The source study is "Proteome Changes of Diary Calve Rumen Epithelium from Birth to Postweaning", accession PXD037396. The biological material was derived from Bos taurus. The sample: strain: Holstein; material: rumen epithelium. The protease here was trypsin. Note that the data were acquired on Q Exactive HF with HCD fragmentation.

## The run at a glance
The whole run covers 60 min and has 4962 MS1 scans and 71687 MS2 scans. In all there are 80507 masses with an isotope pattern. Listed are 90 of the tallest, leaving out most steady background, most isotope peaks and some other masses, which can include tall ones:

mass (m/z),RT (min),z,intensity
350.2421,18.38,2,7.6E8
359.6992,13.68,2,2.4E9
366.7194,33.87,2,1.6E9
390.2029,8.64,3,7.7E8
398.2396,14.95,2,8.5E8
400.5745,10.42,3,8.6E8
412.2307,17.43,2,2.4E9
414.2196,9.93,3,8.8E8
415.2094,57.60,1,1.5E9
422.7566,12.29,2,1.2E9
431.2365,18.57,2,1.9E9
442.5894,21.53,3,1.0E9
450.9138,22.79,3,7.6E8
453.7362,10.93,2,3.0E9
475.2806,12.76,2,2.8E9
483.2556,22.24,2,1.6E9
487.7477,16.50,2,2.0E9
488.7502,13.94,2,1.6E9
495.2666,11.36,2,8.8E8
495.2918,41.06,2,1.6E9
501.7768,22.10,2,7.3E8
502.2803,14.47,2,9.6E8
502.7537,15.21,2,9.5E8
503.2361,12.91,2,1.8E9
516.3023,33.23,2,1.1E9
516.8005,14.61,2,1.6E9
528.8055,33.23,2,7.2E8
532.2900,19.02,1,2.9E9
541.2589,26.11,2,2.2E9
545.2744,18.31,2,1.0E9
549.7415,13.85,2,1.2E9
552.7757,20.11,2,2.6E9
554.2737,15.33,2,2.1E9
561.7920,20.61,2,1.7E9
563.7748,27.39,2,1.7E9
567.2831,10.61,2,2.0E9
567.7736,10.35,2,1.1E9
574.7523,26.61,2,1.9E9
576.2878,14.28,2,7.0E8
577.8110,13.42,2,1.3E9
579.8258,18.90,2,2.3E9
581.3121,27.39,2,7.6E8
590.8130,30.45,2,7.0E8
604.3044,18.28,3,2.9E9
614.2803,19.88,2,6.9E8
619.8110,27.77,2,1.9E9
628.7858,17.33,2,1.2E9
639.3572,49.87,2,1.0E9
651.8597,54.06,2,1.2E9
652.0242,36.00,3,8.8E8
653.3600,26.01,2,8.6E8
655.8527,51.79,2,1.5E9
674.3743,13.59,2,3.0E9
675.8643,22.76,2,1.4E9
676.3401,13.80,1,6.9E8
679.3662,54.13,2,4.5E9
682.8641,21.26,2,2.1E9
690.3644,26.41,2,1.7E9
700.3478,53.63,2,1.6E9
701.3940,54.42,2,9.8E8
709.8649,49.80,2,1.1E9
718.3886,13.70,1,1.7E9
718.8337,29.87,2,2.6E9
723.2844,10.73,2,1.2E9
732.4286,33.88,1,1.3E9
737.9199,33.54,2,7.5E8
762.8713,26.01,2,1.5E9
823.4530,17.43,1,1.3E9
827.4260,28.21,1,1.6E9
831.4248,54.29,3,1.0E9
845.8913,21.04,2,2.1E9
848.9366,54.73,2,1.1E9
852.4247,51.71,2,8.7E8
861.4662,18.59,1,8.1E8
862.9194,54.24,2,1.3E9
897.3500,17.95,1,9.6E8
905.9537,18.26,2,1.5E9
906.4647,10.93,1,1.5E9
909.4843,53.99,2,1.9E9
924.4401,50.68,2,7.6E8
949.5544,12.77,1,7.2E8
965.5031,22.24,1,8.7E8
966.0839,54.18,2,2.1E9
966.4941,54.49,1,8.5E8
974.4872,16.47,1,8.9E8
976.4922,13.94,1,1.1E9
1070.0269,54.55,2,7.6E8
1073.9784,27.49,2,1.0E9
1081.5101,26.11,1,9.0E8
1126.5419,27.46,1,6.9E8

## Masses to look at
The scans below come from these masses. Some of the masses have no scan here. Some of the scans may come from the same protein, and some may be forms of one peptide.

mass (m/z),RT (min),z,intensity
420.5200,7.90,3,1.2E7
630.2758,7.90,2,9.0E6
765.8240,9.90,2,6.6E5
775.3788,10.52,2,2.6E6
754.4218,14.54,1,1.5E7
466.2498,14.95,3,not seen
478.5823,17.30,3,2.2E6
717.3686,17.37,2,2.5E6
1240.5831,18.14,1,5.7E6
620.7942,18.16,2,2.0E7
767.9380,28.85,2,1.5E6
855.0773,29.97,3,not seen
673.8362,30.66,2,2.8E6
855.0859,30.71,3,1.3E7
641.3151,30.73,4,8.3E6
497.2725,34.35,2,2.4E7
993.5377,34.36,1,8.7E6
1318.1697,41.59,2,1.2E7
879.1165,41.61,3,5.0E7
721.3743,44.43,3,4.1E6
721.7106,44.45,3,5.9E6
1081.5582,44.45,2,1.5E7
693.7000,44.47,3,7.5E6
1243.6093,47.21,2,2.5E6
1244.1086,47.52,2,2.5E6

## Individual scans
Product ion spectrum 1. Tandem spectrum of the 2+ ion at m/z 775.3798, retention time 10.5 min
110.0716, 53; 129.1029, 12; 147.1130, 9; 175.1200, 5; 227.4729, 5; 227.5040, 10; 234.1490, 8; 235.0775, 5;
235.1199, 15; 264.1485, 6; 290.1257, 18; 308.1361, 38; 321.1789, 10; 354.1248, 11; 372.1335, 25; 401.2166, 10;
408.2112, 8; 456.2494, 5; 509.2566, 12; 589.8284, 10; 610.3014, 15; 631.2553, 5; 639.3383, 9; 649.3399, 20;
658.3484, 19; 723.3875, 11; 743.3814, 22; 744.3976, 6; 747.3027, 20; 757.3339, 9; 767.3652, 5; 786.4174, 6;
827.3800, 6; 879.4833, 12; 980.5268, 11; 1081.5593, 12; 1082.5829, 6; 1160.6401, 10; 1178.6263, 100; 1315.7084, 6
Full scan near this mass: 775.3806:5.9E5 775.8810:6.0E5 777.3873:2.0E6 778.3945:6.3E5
What it could be:
  SM[Oxidation]HPTTGVITTSSSK (99%)
Fragment matches: 147.1130 y(1); 234.1490 y(2); 321.1789 y(3); 408.2112 y(4); 509.2566 y(5); 610.3014 y(6); 723.3875 y(7); 879.4833 y(9); 980.5268 y(10); 1081.5593 y(11); 1178.6263 y(12); 589.8284 y(12)++; 1315.7084 y(13); 658.3484 y(13)++; 235.0775 b(2); 372.1335 b(3); 827.3800 b(8); 129.1029 y(1)-H2O; 649.3399 y(13)-H2O++; 308.1361 b(3)-CH4SO; 354.1248 b(3)-H2O; 743.3814 prec-CH4SO++; 235.1199 int HP; 456.2494 int PTTGV; 110.0716 Imm-H

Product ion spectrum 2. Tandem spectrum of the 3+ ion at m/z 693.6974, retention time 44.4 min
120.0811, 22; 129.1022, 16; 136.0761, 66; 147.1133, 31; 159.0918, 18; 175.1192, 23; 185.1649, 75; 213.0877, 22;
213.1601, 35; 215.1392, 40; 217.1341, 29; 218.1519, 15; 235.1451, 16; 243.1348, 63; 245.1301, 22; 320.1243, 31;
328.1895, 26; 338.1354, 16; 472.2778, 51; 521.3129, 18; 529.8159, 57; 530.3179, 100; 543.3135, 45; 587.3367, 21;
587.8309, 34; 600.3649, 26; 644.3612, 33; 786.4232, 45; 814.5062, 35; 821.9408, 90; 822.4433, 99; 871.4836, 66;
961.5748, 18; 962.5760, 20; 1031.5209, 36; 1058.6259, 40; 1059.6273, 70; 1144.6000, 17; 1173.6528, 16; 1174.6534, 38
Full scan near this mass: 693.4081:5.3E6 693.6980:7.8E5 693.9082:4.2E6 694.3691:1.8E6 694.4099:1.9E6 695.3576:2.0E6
What it could be:
  SSYVASVEENRIDVEILR (60%)
Fragment matches: 175.1192 y(1); 786.4232 y(13)++; 821.9408 y(14)++; 871.4836 y(15)++; 338.1354 b(3); 320.1243 b(3)-H2O; 328.1895 int IDV; 136.0761 Imm-Y; 822.4433 y(14)++ 13C
Likely co-fragmented peptide: LEIC[Carbamidomethyl]NLTPDALK (2+), giving 147.1133 y(1); 243.1348 b(2); 543.3135 y(5); 644.3612 y(6); 1031.5209 y(9); 1144.6000 y(10)

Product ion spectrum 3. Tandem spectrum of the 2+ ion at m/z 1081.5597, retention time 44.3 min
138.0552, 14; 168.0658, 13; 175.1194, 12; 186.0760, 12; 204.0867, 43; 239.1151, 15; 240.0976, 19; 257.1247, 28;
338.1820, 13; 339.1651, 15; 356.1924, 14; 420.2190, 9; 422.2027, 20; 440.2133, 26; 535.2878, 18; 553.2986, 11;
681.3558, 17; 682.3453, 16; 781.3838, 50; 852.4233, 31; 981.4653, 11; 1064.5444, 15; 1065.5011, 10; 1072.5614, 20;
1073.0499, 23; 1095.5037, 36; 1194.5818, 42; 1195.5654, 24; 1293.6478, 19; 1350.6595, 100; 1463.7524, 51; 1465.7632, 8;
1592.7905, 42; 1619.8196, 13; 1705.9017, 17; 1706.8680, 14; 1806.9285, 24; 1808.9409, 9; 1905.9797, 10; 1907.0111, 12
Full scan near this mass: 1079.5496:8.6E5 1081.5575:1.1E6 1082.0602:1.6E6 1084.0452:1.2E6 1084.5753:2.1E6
What it could be:
  QQVTLEIGVVNEAPYTGTSR (99%)
Fragment matches: 175.1194 y(1); 420.2190 y(4); 781.3838 y(7); 852.4233 y(8); 981.4653 y(9); 1095.5037 y(10); 1194.5818 y(11); 1293.6478 y(12); 1350.6595 y(13); 1463.7524 y(14); 1592.7905 y(15); 1806.9285 y(17); 1905.9797 y(18); 257.1247 b(2); 356.1924 b(3); 239.1151 b(2)-H2O; 240.0976 b(2)-NH3; 338.1820 b(3)-H2O; 339.1651 b(3)-NH3; 440.2133 b(4)-NH3; 553.2986 b(5)-NH3; 681.3558 b(6)-H2O; 682.3453 b(6)-NH3; 1072.5614 prec-H2O++; 1073.0499 prec-NH3++

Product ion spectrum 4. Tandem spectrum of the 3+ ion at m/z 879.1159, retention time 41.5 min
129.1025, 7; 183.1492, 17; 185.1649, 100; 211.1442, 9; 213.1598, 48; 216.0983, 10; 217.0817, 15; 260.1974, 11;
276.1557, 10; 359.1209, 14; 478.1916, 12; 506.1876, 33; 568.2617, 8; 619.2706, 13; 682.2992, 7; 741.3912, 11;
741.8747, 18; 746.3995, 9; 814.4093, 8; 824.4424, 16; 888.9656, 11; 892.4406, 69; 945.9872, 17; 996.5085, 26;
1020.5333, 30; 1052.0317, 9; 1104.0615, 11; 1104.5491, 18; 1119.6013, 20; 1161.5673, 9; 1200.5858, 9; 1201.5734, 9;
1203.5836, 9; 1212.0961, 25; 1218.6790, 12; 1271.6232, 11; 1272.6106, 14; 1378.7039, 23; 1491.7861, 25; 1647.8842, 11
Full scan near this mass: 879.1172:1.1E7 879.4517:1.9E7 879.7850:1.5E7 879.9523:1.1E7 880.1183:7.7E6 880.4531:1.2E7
What it could be:
  IVTDSQTNEGVLC[Carbamidomethyl]VVKPLNYEEK (99%)
Fragment matches: 276.1557 y(2); 568.2617 y(4); 682.2992 y(5); 892.4406 y(7); 1020.5333 y(8); 1119.6013 y(9); 1218.6790 y(10); 1378.7039 y(11); 1491.7861 y(12); 746.3995 y(12)++; 1647.8842 y(14); 824.4424 y(14)++; 888.9656 y(15)++; 945.9872 y(16)++; 996.5085 y(17)++; 1104.0615 y(19)++; 1161.5673 y(20)++; 1212.0961 y(21)++; 213.1598 b(2); 129.1025 y(1)-H2O; 1052.0317 y(18)-NH3++; 1203.5836 y(21)-NH3++; 185.1649 a(2); 183.1492 int PL-CO; 211.1442 int PL; 216.0983 int SQ; 217.0817 int TD

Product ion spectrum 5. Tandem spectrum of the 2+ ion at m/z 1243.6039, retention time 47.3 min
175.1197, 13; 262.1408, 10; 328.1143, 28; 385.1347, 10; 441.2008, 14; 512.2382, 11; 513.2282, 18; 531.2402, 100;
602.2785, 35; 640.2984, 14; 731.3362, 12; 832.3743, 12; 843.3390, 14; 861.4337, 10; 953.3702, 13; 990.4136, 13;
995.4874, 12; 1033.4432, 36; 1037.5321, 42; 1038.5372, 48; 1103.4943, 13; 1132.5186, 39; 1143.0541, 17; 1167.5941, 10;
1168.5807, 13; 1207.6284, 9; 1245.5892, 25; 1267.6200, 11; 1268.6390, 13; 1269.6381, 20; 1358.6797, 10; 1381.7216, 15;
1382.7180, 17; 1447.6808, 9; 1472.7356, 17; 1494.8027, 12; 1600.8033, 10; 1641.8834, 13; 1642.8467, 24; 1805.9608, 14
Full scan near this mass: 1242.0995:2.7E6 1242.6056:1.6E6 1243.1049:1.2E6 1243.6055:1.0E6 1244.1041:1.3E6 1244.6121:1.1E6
What it could be:
  VFPDDLAQQNLIVSNTEAPGDDK (90%)
Fragment matches: 262.1408 y(2); 531.2402 y(5); 602.2785 y(6); 832.3743 y(8); 1033.4432 y(10); 1132.5186 y(11); 1245.5892 y(12); 1358.6797 y(13); 1472.7356 y(14); 1600.8033 y(15); 513.2282 y(5)-H2O; 328.1143 int PDD; 385.1347 int PGDD; 441.2008 int PDDL; 512.2382 int PDDLA; 640.2984 int PDDLAQ

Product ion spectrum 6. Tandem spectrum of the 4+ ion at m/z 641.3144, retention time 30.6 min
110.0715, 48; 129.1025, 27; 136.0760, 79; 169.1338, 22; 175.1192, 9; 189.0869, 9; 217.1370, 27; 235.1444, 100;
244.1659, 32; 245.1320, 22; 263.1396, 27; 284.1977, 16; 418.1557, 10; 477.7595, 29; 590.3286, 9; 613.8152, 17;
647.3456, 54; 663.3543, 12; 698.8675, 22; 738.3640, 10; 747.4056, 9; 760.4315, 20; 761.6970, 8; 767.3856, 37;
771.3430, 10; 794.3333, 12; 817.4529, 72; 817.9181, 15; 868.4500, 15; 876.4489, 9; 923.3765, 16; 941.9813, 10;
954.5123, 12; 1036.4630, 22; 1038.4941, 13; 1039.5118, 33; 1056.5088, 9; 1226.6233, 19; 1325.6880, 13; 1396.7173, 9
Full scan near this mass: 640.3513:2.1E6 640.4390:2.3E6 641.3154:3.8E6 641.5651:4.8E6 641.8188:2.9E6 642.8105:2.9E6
What it could be:
  VYSTNDFTTHAVGGSAHGIGGTLGSR (99%)
Fragment matches: 175.1192 y(1); 590.3286 y(6); 647.3456 y(7); 760.4315 y(8); 817.4529 y(9); 954.5123 y(10); 477.7595 y(10)++; 1226.6233 y(14); 613.8152 y(14)++; 1325.6880 y(15); 663.3543 y(15)++; 1396.7173 y(16); 698.8675 y(16)++; 817.9181 y(18)++; 868.4500 y(19)++; 941.9813 y(20)++; 1056.5088 y(22)++; 738.3640 y(23)+++; 263.1396 b(2); 245.1320 b(2)-H2O; 235.1444 a(2); 189.0869 int ST; 418.1557 int STND; 110.0715 Imm-H; 136.0760 Imm-Y

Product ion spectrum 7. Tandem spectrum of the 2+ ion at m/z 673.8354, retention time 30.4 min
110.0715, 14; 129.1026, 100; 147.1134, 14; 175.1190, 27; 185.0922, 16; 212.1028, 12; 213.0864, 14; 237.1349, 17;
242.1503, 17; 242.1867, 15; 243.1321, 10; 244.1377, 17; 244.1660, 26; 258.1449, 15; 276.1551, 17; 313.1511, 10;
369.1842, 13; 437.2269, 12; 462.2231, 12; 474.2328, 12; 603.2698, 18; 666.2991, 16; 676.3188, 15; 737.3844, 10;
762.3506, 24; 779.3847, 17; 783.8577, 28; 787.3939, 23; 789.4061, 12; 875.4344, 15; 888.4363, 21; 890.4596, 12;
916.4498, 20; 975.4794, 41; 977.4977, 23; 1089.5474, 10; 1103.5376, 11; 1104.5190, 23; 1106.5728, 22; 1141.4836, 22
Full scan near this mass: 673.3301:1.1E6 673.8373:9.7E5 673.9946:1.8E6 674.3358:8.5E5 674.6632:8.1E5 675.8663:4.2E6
What it could be:
  DKDLIN[Deamidated]TANWR (55%)
  DKDLINTAN[Deamidated]WR (10%)
Localization is not certain.
Fragment matches, taking the likeliest candidate: 175.1190 y(1); 762.3506 y(6); 875.4344 y(7); 1103.5376 y(9)

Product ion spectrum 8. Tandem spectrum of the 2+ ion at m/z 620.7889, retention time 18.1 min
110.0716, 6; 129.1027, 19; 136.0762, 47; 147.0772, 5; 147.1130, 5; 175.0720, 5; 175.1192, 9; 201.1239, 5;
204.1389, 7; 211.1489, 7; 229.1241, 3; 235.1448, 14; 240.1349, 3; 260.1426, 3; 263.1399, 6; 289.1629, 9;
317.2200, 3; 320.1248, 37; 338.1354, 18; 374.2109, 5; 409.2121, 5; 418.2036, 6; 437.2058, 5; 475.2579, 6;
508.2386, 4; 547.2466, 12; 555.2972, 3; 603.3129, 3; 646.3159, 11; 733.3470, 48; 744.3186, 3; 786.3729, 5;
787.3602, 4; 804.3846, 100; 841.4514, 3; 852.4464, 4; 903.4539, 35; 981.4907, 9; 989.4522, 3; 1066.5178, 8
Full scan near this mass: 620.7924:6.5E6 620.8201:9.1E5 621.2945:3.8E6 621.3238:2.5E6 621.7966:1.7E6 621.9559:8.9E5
What it could be:
  SSYVASVEENR (90%)
Fragment matches: 175.1192 y(1); 289.1629 y(2); 418.2036 y(3); 547.2466 y(4); 646.3159 y(5); 733.3470 y(6); 804.3846 y(7); 903.4539 y(8); 1066.5178 y(9); 175.0720 b(2); 338.1354 b(3); 437.2058 b(4); 508.2386 b(5); 786.3729 y(7)-H2O; 787.3602 y(7)-NH3; 320.1248 b(3)-H2O; 147.0772 a(2); 235.1448 int YV-CO; 263.1399 int YV; 136.0762 Imm-Y

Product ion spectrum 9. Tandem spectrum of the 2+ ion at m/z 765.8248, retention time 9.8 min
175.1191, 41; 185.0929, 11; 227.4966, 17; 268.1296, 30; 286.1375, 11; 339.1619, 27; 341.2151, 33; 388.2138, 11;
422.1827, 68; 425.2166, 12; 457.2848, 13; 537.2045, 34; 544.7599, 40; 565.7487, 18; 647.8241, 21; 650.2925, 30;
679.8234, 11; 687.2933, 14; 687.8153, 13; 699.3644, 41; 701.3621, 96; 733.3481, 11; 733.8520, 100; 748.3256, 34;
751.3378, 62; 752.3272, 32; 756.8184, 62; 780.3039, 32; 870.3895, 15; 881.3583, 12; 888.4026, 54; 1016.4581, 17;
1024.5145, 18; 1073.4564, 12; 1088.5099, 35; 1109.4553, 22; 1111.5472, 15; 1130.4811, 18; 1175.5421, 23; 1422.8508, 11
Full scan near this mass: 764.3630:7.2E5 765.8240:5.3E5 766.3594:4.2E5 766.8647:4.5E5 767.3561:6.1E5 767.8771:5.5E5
What it could be:
  C[Pyro-carbamidomethyl]KEGGQHTLDSC[Carbamidomethyl]R (70%)
Fragment matches: 175.1191 y(1); 422.1827 y(3); 537.2045 y(4); 650.2925 y(5); 751.3378 y(6); 888.4026 y(7); 1016.4581 y(8); 1130.4811 y(10); 565.7487 y(10)++; 780.3039 b(7); 881.3583 b(8); 1109.4553 b(10); 870.3895 y(7)-H2O; 756.8184 prec-H2O++

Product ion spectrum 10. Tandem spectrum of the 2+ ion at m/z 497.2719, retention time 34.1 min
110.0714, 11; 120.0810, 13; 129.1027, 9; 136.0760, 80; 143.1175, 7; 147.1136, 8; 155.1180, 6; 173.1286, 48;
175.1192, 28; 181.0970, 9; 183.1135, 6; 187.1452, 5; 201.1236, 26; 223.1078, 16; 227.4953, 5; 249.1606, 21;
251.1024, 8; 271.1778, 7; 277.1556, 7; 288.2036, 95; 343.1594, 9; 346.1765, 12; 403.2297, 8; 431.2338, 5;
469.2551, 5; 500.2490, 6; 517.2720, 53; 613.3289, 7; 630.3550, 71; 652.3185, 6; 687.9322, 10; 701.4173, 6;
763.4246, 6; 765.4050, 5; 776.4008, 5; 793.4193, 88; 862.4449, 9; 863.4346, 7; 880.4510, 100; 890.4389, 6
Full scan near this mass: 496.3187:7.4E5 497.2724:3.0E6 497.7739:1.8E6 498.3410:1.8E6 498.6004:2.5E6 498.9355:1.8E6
What it could be:
  LSYLNDLR (99%)
Fragment matches: 175.1192 y(1); 288.2036 y(2); 403.2297 y(3); 517.2720 y(4); 630.3550 y(5); 793.4193 y(6); 880.4510 y(7); 201.1236 b(2); 271.1778 y(2)-NH3; 500.2490 y(4)-NH3; 613.3289 y(5)-NH3; 776.4008 y(6)-NH3; 862.4449 y(7)-H2O; 183.1135 b(2)-H2O; 346.1765 b(3)-H2O; 173.1286 a(2); 223.1078 int SY-CO; 249.1606 int YL-CO; 251.1024 int SY; 277.1556 int YL; 343.1594 int LND; 136.0760 Imm-Y

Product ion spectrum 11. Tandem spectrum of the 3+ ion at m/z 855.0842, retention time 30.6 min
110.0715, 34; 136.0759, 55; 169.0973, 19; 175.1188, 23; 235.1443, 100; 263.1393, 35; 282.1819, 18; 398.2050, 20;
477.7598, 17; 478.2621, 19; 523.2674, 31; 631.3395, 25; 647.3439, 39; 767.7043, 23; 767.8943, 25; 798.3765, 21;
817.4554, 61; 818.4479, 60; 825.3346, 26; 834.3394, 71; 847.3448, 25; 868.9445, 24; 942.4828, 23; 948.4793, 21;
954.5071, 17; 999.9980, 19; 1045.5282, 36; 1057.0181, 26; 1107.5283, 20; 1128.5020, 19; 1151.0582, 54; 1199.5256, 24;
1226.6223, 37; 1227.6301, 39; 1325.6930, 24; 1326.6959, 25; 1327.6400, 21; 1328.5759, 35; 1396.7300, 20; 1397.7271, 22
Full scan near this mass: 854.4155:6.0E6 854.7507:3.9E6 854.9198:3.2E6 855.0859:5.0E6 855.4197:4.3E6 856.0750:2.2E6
What it could be: no reliable match

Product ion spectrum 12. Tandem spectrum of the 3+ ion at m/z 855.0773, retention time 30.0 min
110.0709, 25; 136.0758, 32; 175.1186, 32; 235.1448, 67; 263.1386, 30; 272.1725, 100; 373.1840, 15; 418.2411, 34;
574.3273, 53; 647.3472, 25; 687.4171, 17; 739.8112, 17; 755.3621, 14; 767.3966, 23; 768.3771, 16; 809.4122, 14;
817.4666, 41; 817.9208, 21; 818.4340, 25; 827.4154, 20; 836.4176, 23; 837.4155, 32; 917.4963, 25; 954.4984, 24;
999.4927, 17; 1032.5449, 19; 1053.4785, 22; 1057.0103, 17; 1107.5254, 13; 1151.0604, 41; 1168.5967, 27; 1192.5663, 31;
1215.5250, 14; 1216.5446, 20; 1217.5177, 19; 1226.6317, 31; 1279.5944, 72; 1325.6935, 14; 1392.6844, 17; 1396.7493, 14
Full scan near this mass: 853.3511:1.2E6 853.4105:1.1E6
Relative to scan 6, the neutral mass is about 0.98 Da heavier. Shared peaks include scan 6's b(2), y(1), y(7), y(9), y(10), y(14), y(15) and y(18)++. Moved by the same mass, divided by the ion's charge: that scan's y(22)++ to 1057.0103.
What it could be:
  VYSTN[Deamidated]DFTTHAVGGSAHGIGGTLGSR (98%)
Fragment matches: 175.1186 y(1); 647.3472 y(7); 817.4666 y(9); 954.4984 y(10); 1226.6317 y(14); 1325.6935 y(15); 1396.7493 y(16); 767.3966 y(17)++; 817.9208 y(18)++; 999.4927 y(21)++; 1057.0103 y(22)++; 1107.5254 y(23)++; 1151.0604 y(24)++; 263.1386 b(2); 809.4122 y(18)-NH3++; 235.1448 a(2); 110.0709 Imm-H; 136.0758 Imm-Y

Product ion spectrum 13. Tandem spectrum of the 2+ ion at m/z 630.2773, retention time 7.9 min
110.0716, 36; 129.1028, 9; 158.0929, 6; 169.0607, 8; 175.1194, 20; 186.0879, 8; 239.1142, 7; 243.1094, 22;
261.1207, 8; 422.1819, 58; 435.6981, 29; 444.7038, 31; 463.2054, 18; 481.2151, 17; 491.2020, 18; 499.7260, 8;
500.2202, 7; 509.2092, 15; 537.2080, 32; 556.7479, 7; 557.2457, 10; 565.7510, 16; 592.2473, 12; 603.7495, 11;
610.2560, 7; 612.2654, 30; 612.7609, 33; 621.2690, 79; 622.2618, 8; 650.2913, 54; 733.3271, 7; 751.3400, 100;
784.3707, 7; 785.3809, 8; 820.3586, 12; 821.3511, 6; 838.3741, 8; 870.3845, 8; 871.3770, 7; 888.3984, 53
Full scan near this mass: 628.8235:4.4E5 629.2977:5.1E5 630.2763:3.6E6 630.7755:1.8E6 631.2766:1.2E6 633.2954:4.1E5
What it could be:
  EGGQHTLDSC[Carbamidomethyl]R (99%)
Fragment matches: 175.1194 y(1); 422.1819 y(3); 537.2080 y(4); 650.2913 y(5); 751.3400 y(6); 888.3984 y(7); 444.7038 y(7)++; 565.7510 y(10)++; 509.2092 b(5); 610.2560 b(6); 838.3741 b(8); 463.2054 b(9)++; 158.0929 y(1)-NH3; 733.3271 y(6)-H2O; 870.3845 y(7)-H2O; 871.3770 y(7)-NH3; 435.6981 y(7)-H2O++; 499.7260 y(8)-H2O++; 500.2202 y(8)-NH3++; 556.7479 y(10)-H2O++; 557.2457 y(10)-NH3++; 169.0607 b(2)-H2O; 491.2020 b(5)-H2O; 592.2473 b(6)-H2O; 820.3586 b(8)-H2O; 821.3511 b(8)-NH3; 481.2151 a(5); 621.2690 prec-H2O++; 186.0879 int GQ; 239.1142 int HT; 243.1094 int GGQ; 110.0716 Imm-H

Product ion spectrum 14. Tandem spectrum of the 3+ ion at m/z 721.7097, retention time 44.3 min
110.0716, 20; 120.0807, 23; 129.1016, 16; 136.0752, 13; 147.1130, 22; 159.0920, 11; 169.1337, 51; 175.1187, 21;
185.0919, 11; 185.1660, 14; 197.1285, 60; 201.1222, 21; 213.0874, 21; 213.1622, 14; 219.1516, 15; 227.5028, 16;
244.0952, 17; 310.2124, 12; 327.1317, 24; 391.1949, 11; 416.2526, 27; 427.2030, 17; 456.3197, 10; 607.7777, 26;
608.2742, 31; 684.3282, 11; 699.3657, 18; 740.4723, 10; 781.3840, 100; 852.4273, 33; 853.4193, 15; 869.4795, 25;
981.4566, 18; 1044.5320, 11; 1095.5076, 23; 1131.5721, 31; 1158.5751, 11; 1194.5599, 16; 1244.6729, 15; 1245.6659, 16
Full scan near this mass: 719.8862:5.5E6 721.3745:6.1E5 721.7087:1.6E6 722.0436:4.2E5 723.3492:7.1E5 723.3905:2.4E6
What it could be:
  QQVTLEIGVVNEAPYTGTSR at M+1 (90%)
Fragment matches: 175.1187 y(1); 684.3282 y(6); 781.3840 y(7); 391.1949 y(7)++; 852.4273 y(8); 981.4566 y(9); 1095.5076 y(10); 1194.5599 y(11); 699.3657 b(6); 869.4795 b(8); 136.0752 Imm-Y

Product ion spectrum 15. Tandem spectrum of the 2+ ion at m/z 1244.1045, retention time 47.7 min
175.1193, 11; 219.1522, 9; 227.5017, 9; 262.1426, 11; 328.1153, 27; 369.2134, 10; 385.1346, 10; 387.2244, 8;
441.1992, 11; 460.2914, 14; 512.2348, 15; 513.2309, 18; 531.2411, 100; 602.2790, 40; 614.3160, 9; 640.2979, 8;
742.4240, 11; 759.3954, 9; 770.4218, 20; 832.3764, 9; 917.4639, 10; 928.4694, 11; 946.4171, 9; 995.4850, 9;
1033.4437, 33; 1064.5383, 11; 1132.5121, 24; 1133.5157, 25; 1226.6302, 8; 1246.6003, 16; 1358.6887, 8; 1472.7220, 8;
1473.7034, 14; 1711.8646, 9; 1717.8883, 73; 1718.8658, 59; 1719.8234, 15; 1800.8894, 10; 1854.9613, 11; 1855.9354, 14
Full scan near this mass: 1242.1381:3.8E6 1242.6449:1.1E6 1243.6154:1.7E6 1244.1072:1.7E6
Relative to scan 5, the neutral mass is about 1.00 Da heavier. Shared peaks include scan 5's y(2), y(5), y(6), y(8), y(10), y(11) and y(13).
What it could be:
  VFPDDLAQQN[Deamidated]LIVSNTEAPGDDK (65%)
  VFPDDLAQQNLIVSNTEAPGDDK at M+1 (15%)
  VFPDDLAQ[Deamidated]QNLIVSNTEAPGDDK (5%)
  VFPDDLAQQ[Deamidated]NLIVSNTEAPGDDK (5%)
Fragment matches, taking the likeliest candidate: 262.1426 y(2); 531.2411 y(5); 602.2790 y(6); 832.3764 y(8); 946.4171 y(9); 1033.4437 y(10); 1132.5121 y(11); 1358.6887 y(13); 1473.7034 y(14); 1800.8894 y(17); 513.2309 y(5)-H2O; 219.1522 a(2); 328.1153 int PDD; 385.1346 int PGDD; 441.1992 int PDDL; 512.2348 int PDDLA; 640.2979 int PDDLAQ; 1133.5157 y(11) 13C

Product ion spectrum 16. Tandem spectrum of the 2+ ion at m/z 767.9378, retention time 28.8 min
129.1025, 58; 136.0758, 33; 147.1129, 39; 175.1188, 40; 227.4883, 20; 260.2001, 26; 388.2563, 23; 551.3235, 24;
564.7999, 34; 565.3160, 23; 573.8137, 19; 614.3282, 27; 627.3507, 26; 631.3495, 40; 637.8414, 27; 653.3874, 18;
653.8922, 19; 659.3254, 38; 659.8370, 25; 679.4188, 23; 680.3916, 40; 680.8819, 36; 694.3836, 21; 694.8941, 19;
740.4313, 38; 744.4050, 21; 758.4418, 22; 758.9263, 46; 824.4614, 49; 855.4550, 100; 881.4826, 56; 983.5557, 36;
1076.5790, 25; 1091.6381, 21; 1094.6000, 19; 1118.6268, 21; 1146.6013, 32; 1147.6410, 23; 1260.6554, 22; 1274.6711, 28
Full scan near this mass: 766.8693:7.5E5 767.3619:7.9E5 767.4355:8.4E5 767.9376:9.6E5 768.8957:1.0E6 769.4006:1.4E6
What it could be:
  LDRELIDKYQLK at M+1 (99%)
Fragment matches: 147.1129 y(1); 260.2001 y(2); 388.2563 y(3); 551.3235 y(4); 679.4188 y(5); 653.3874 y(10)++; 627.3507 b(5); 740.4313 b(6); 855.4550 b(7); 983.5557 b(8); 1146.6013 b(9); 573.8137 b(9)++; 1274.6711 b(10); 637.8414 b(10)++; 694.3836 b(11)++; 129.1025 y(1)-H2O; 564.7999 b(9)-H2O++; 1118.6268 a(9); 758.4418 prec-H2O++; 758.9263 prec-NH3++; 136.0758 Imm-Y; 653.8922 y(10)++ 13C

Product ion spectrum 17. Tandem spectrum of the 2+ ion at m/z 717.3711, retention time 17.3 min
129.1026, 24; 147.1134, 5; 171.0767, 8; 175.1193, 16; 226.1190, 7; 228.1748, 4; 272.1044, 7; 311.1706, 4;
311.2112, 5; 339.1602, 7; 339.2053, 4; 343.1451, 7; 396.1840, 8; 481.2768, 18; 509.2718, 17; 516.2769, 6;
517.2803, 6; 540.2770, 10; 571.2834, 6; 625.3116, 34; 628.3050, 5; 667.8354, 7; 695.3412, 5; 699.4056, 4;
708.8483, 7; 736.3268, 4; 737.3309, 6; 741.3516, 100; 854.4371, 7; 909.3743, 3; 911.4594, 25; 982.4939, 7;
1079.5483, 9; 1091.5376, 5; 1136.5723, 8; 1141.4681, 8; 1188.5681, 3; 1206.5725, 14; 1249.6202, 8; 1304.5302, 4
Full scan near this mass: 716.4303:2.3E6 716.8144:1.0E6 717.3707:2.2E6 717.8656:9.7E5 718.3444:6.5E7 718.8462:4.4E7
What it could be:
  VKN[Deamidated]GGQETIEMVK (85%)
Fragment matches: 147.1134 y(1); 1091.5376 y(10); 1206.5725 y(11); 667.8354 y(12)++; 228.1748 b(2); 1188.5681 b(11); 129.1026 y(1)-H2O; 911.4594 b(9)-NH3; 708.8483 prec-NH3++

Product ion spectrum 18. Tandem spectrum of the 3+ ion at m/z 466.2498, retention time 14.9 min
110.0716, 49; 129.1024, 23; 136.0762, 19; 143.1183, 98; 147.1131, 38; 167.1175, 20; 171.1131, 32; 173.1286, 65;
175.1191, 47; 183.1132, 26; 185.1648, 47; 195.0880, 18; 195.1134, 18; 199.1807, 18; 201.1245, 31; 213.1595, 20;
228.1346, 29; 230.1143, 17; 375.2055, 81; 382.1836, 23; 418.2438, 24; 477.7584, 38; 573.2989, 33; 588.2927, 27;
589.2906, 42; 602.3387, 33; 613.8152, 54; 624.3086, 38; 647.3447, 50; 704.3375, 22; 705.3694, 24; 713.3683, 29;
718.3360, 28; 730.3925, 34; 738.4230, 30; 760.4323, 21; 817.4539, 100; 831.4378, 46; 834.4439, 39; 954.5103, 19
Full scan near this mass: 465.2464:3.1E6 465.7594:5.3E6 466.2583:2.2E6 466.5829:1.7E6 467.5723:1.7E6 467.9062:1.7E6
Compared with scan 6, this peptide measures about 1165.50 Da lighter. Recurring here: scan 6's y(1), y(7), y(8), y(9), y(10), y(10)++ and y(14)++.
What it could be:
  AVGGSAHGIGGTLGSR (90%)
Fragment matches: 175.1191 y(1); 647.3447 y(7); 760.4323 y(8); 817.4539 y(9); 954.5103 y(10); 477.7584 y(10)++; 613.8152 y(14)++; 171.1131 b(2); 228.1346 b(3); 573.2989 y(6)-NH3; 143.1183 a(2); 110.0716 Imm-H

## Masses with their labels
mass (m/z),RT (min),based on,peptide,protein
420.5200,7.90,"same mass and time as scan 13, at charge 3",EGGQHTLDSC[Carbamidomethyl]R,DSC2
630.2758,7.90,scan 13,EGGQHTLDSC[Carbamidomethyl]R,DSC2
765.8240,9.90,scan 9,C[Pyro-carbamidomethyl]KEGGQHTLDSC[Carbamidomethyl]R (uncertain),"DSC2, if the peptide is right"
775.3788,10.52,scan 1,SM[Oxidation]HPTTGVITTSSSK,DSC2
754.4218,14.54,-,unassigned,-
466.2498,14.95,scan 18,AVGGSAHGIGGTLGSR,DSC2
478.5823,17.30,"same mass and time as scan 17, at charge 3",VKN[Deamidated]GGQETIEMVK,DSC2
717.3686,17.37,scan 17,VKN[Deamidated]GGQETIEMVK,DSC2
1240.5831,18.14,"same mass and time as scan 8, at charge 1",SSYVASVEENR,DSC2
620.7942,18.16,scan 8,SSYVASVEENR,DSC2
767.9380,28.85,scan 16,LDRELIDKYQLK at M+1,DSC2
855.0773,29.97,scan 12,VYSTN[Deamidated]DFTTHAVGGSAHGIGGTLGSR,DSC2
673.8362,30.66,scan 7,DKDLIN[Deamidated]TANWR (uncertain),"DSC2 (or a close relative), if the peptide is right"
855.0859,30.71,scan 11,unassigned,-
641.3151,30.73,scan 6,VYSTNDFTTHAVGGSAHGIGGTLGSR,DSC2
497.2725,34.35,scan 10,LSYLNDLR,DSC2
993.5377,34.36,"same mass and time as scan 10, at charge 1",LSYLNDLR,DSC2
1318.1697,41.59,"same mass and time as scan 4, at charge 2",IVTDSQTNEGVLC[Carbamidomethyl]VVKPLNYEEK,DSC2
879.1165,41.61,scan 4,IVTDSQTNEGVLC[Carbamidomethyl]VVKPLNYEEK,DSC2
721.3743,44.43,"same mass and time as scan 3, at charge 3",QQVTLEIGVVNEAPYTGTSR,DSC2
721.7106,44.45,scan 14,QQVTLEIGVVNEAPYTGTSR at M+1,DSC2
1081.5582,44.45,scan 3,QQVTLEIGVVNEAPYTGTSR,DSC2
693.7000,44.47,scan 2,SSYVASVEENRIDVEILR (uncertain),"DSC2, if the peptide is right"
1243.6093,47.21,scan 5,VFPDDLAQQNLIVSNTEAPGDDK,DSC2
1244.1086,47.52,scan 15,VFPDDLAQQN[Deamidated]LIVSNTEAPGDDK (modification uncertain),DSC2

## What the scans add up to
- Scans 1, 3, 4, 5, 6, 8, 10, 12, 13, 14, 15, 16, 17 and 18: 11 peptides of Desmocollin-2 (DSC2, P33545). These scans cover residues 250-276, 312-322, 360-402, 585-592, 678-739 and 762-772 of its 863 residues. Scans 2, 7 and 9 may belong here too.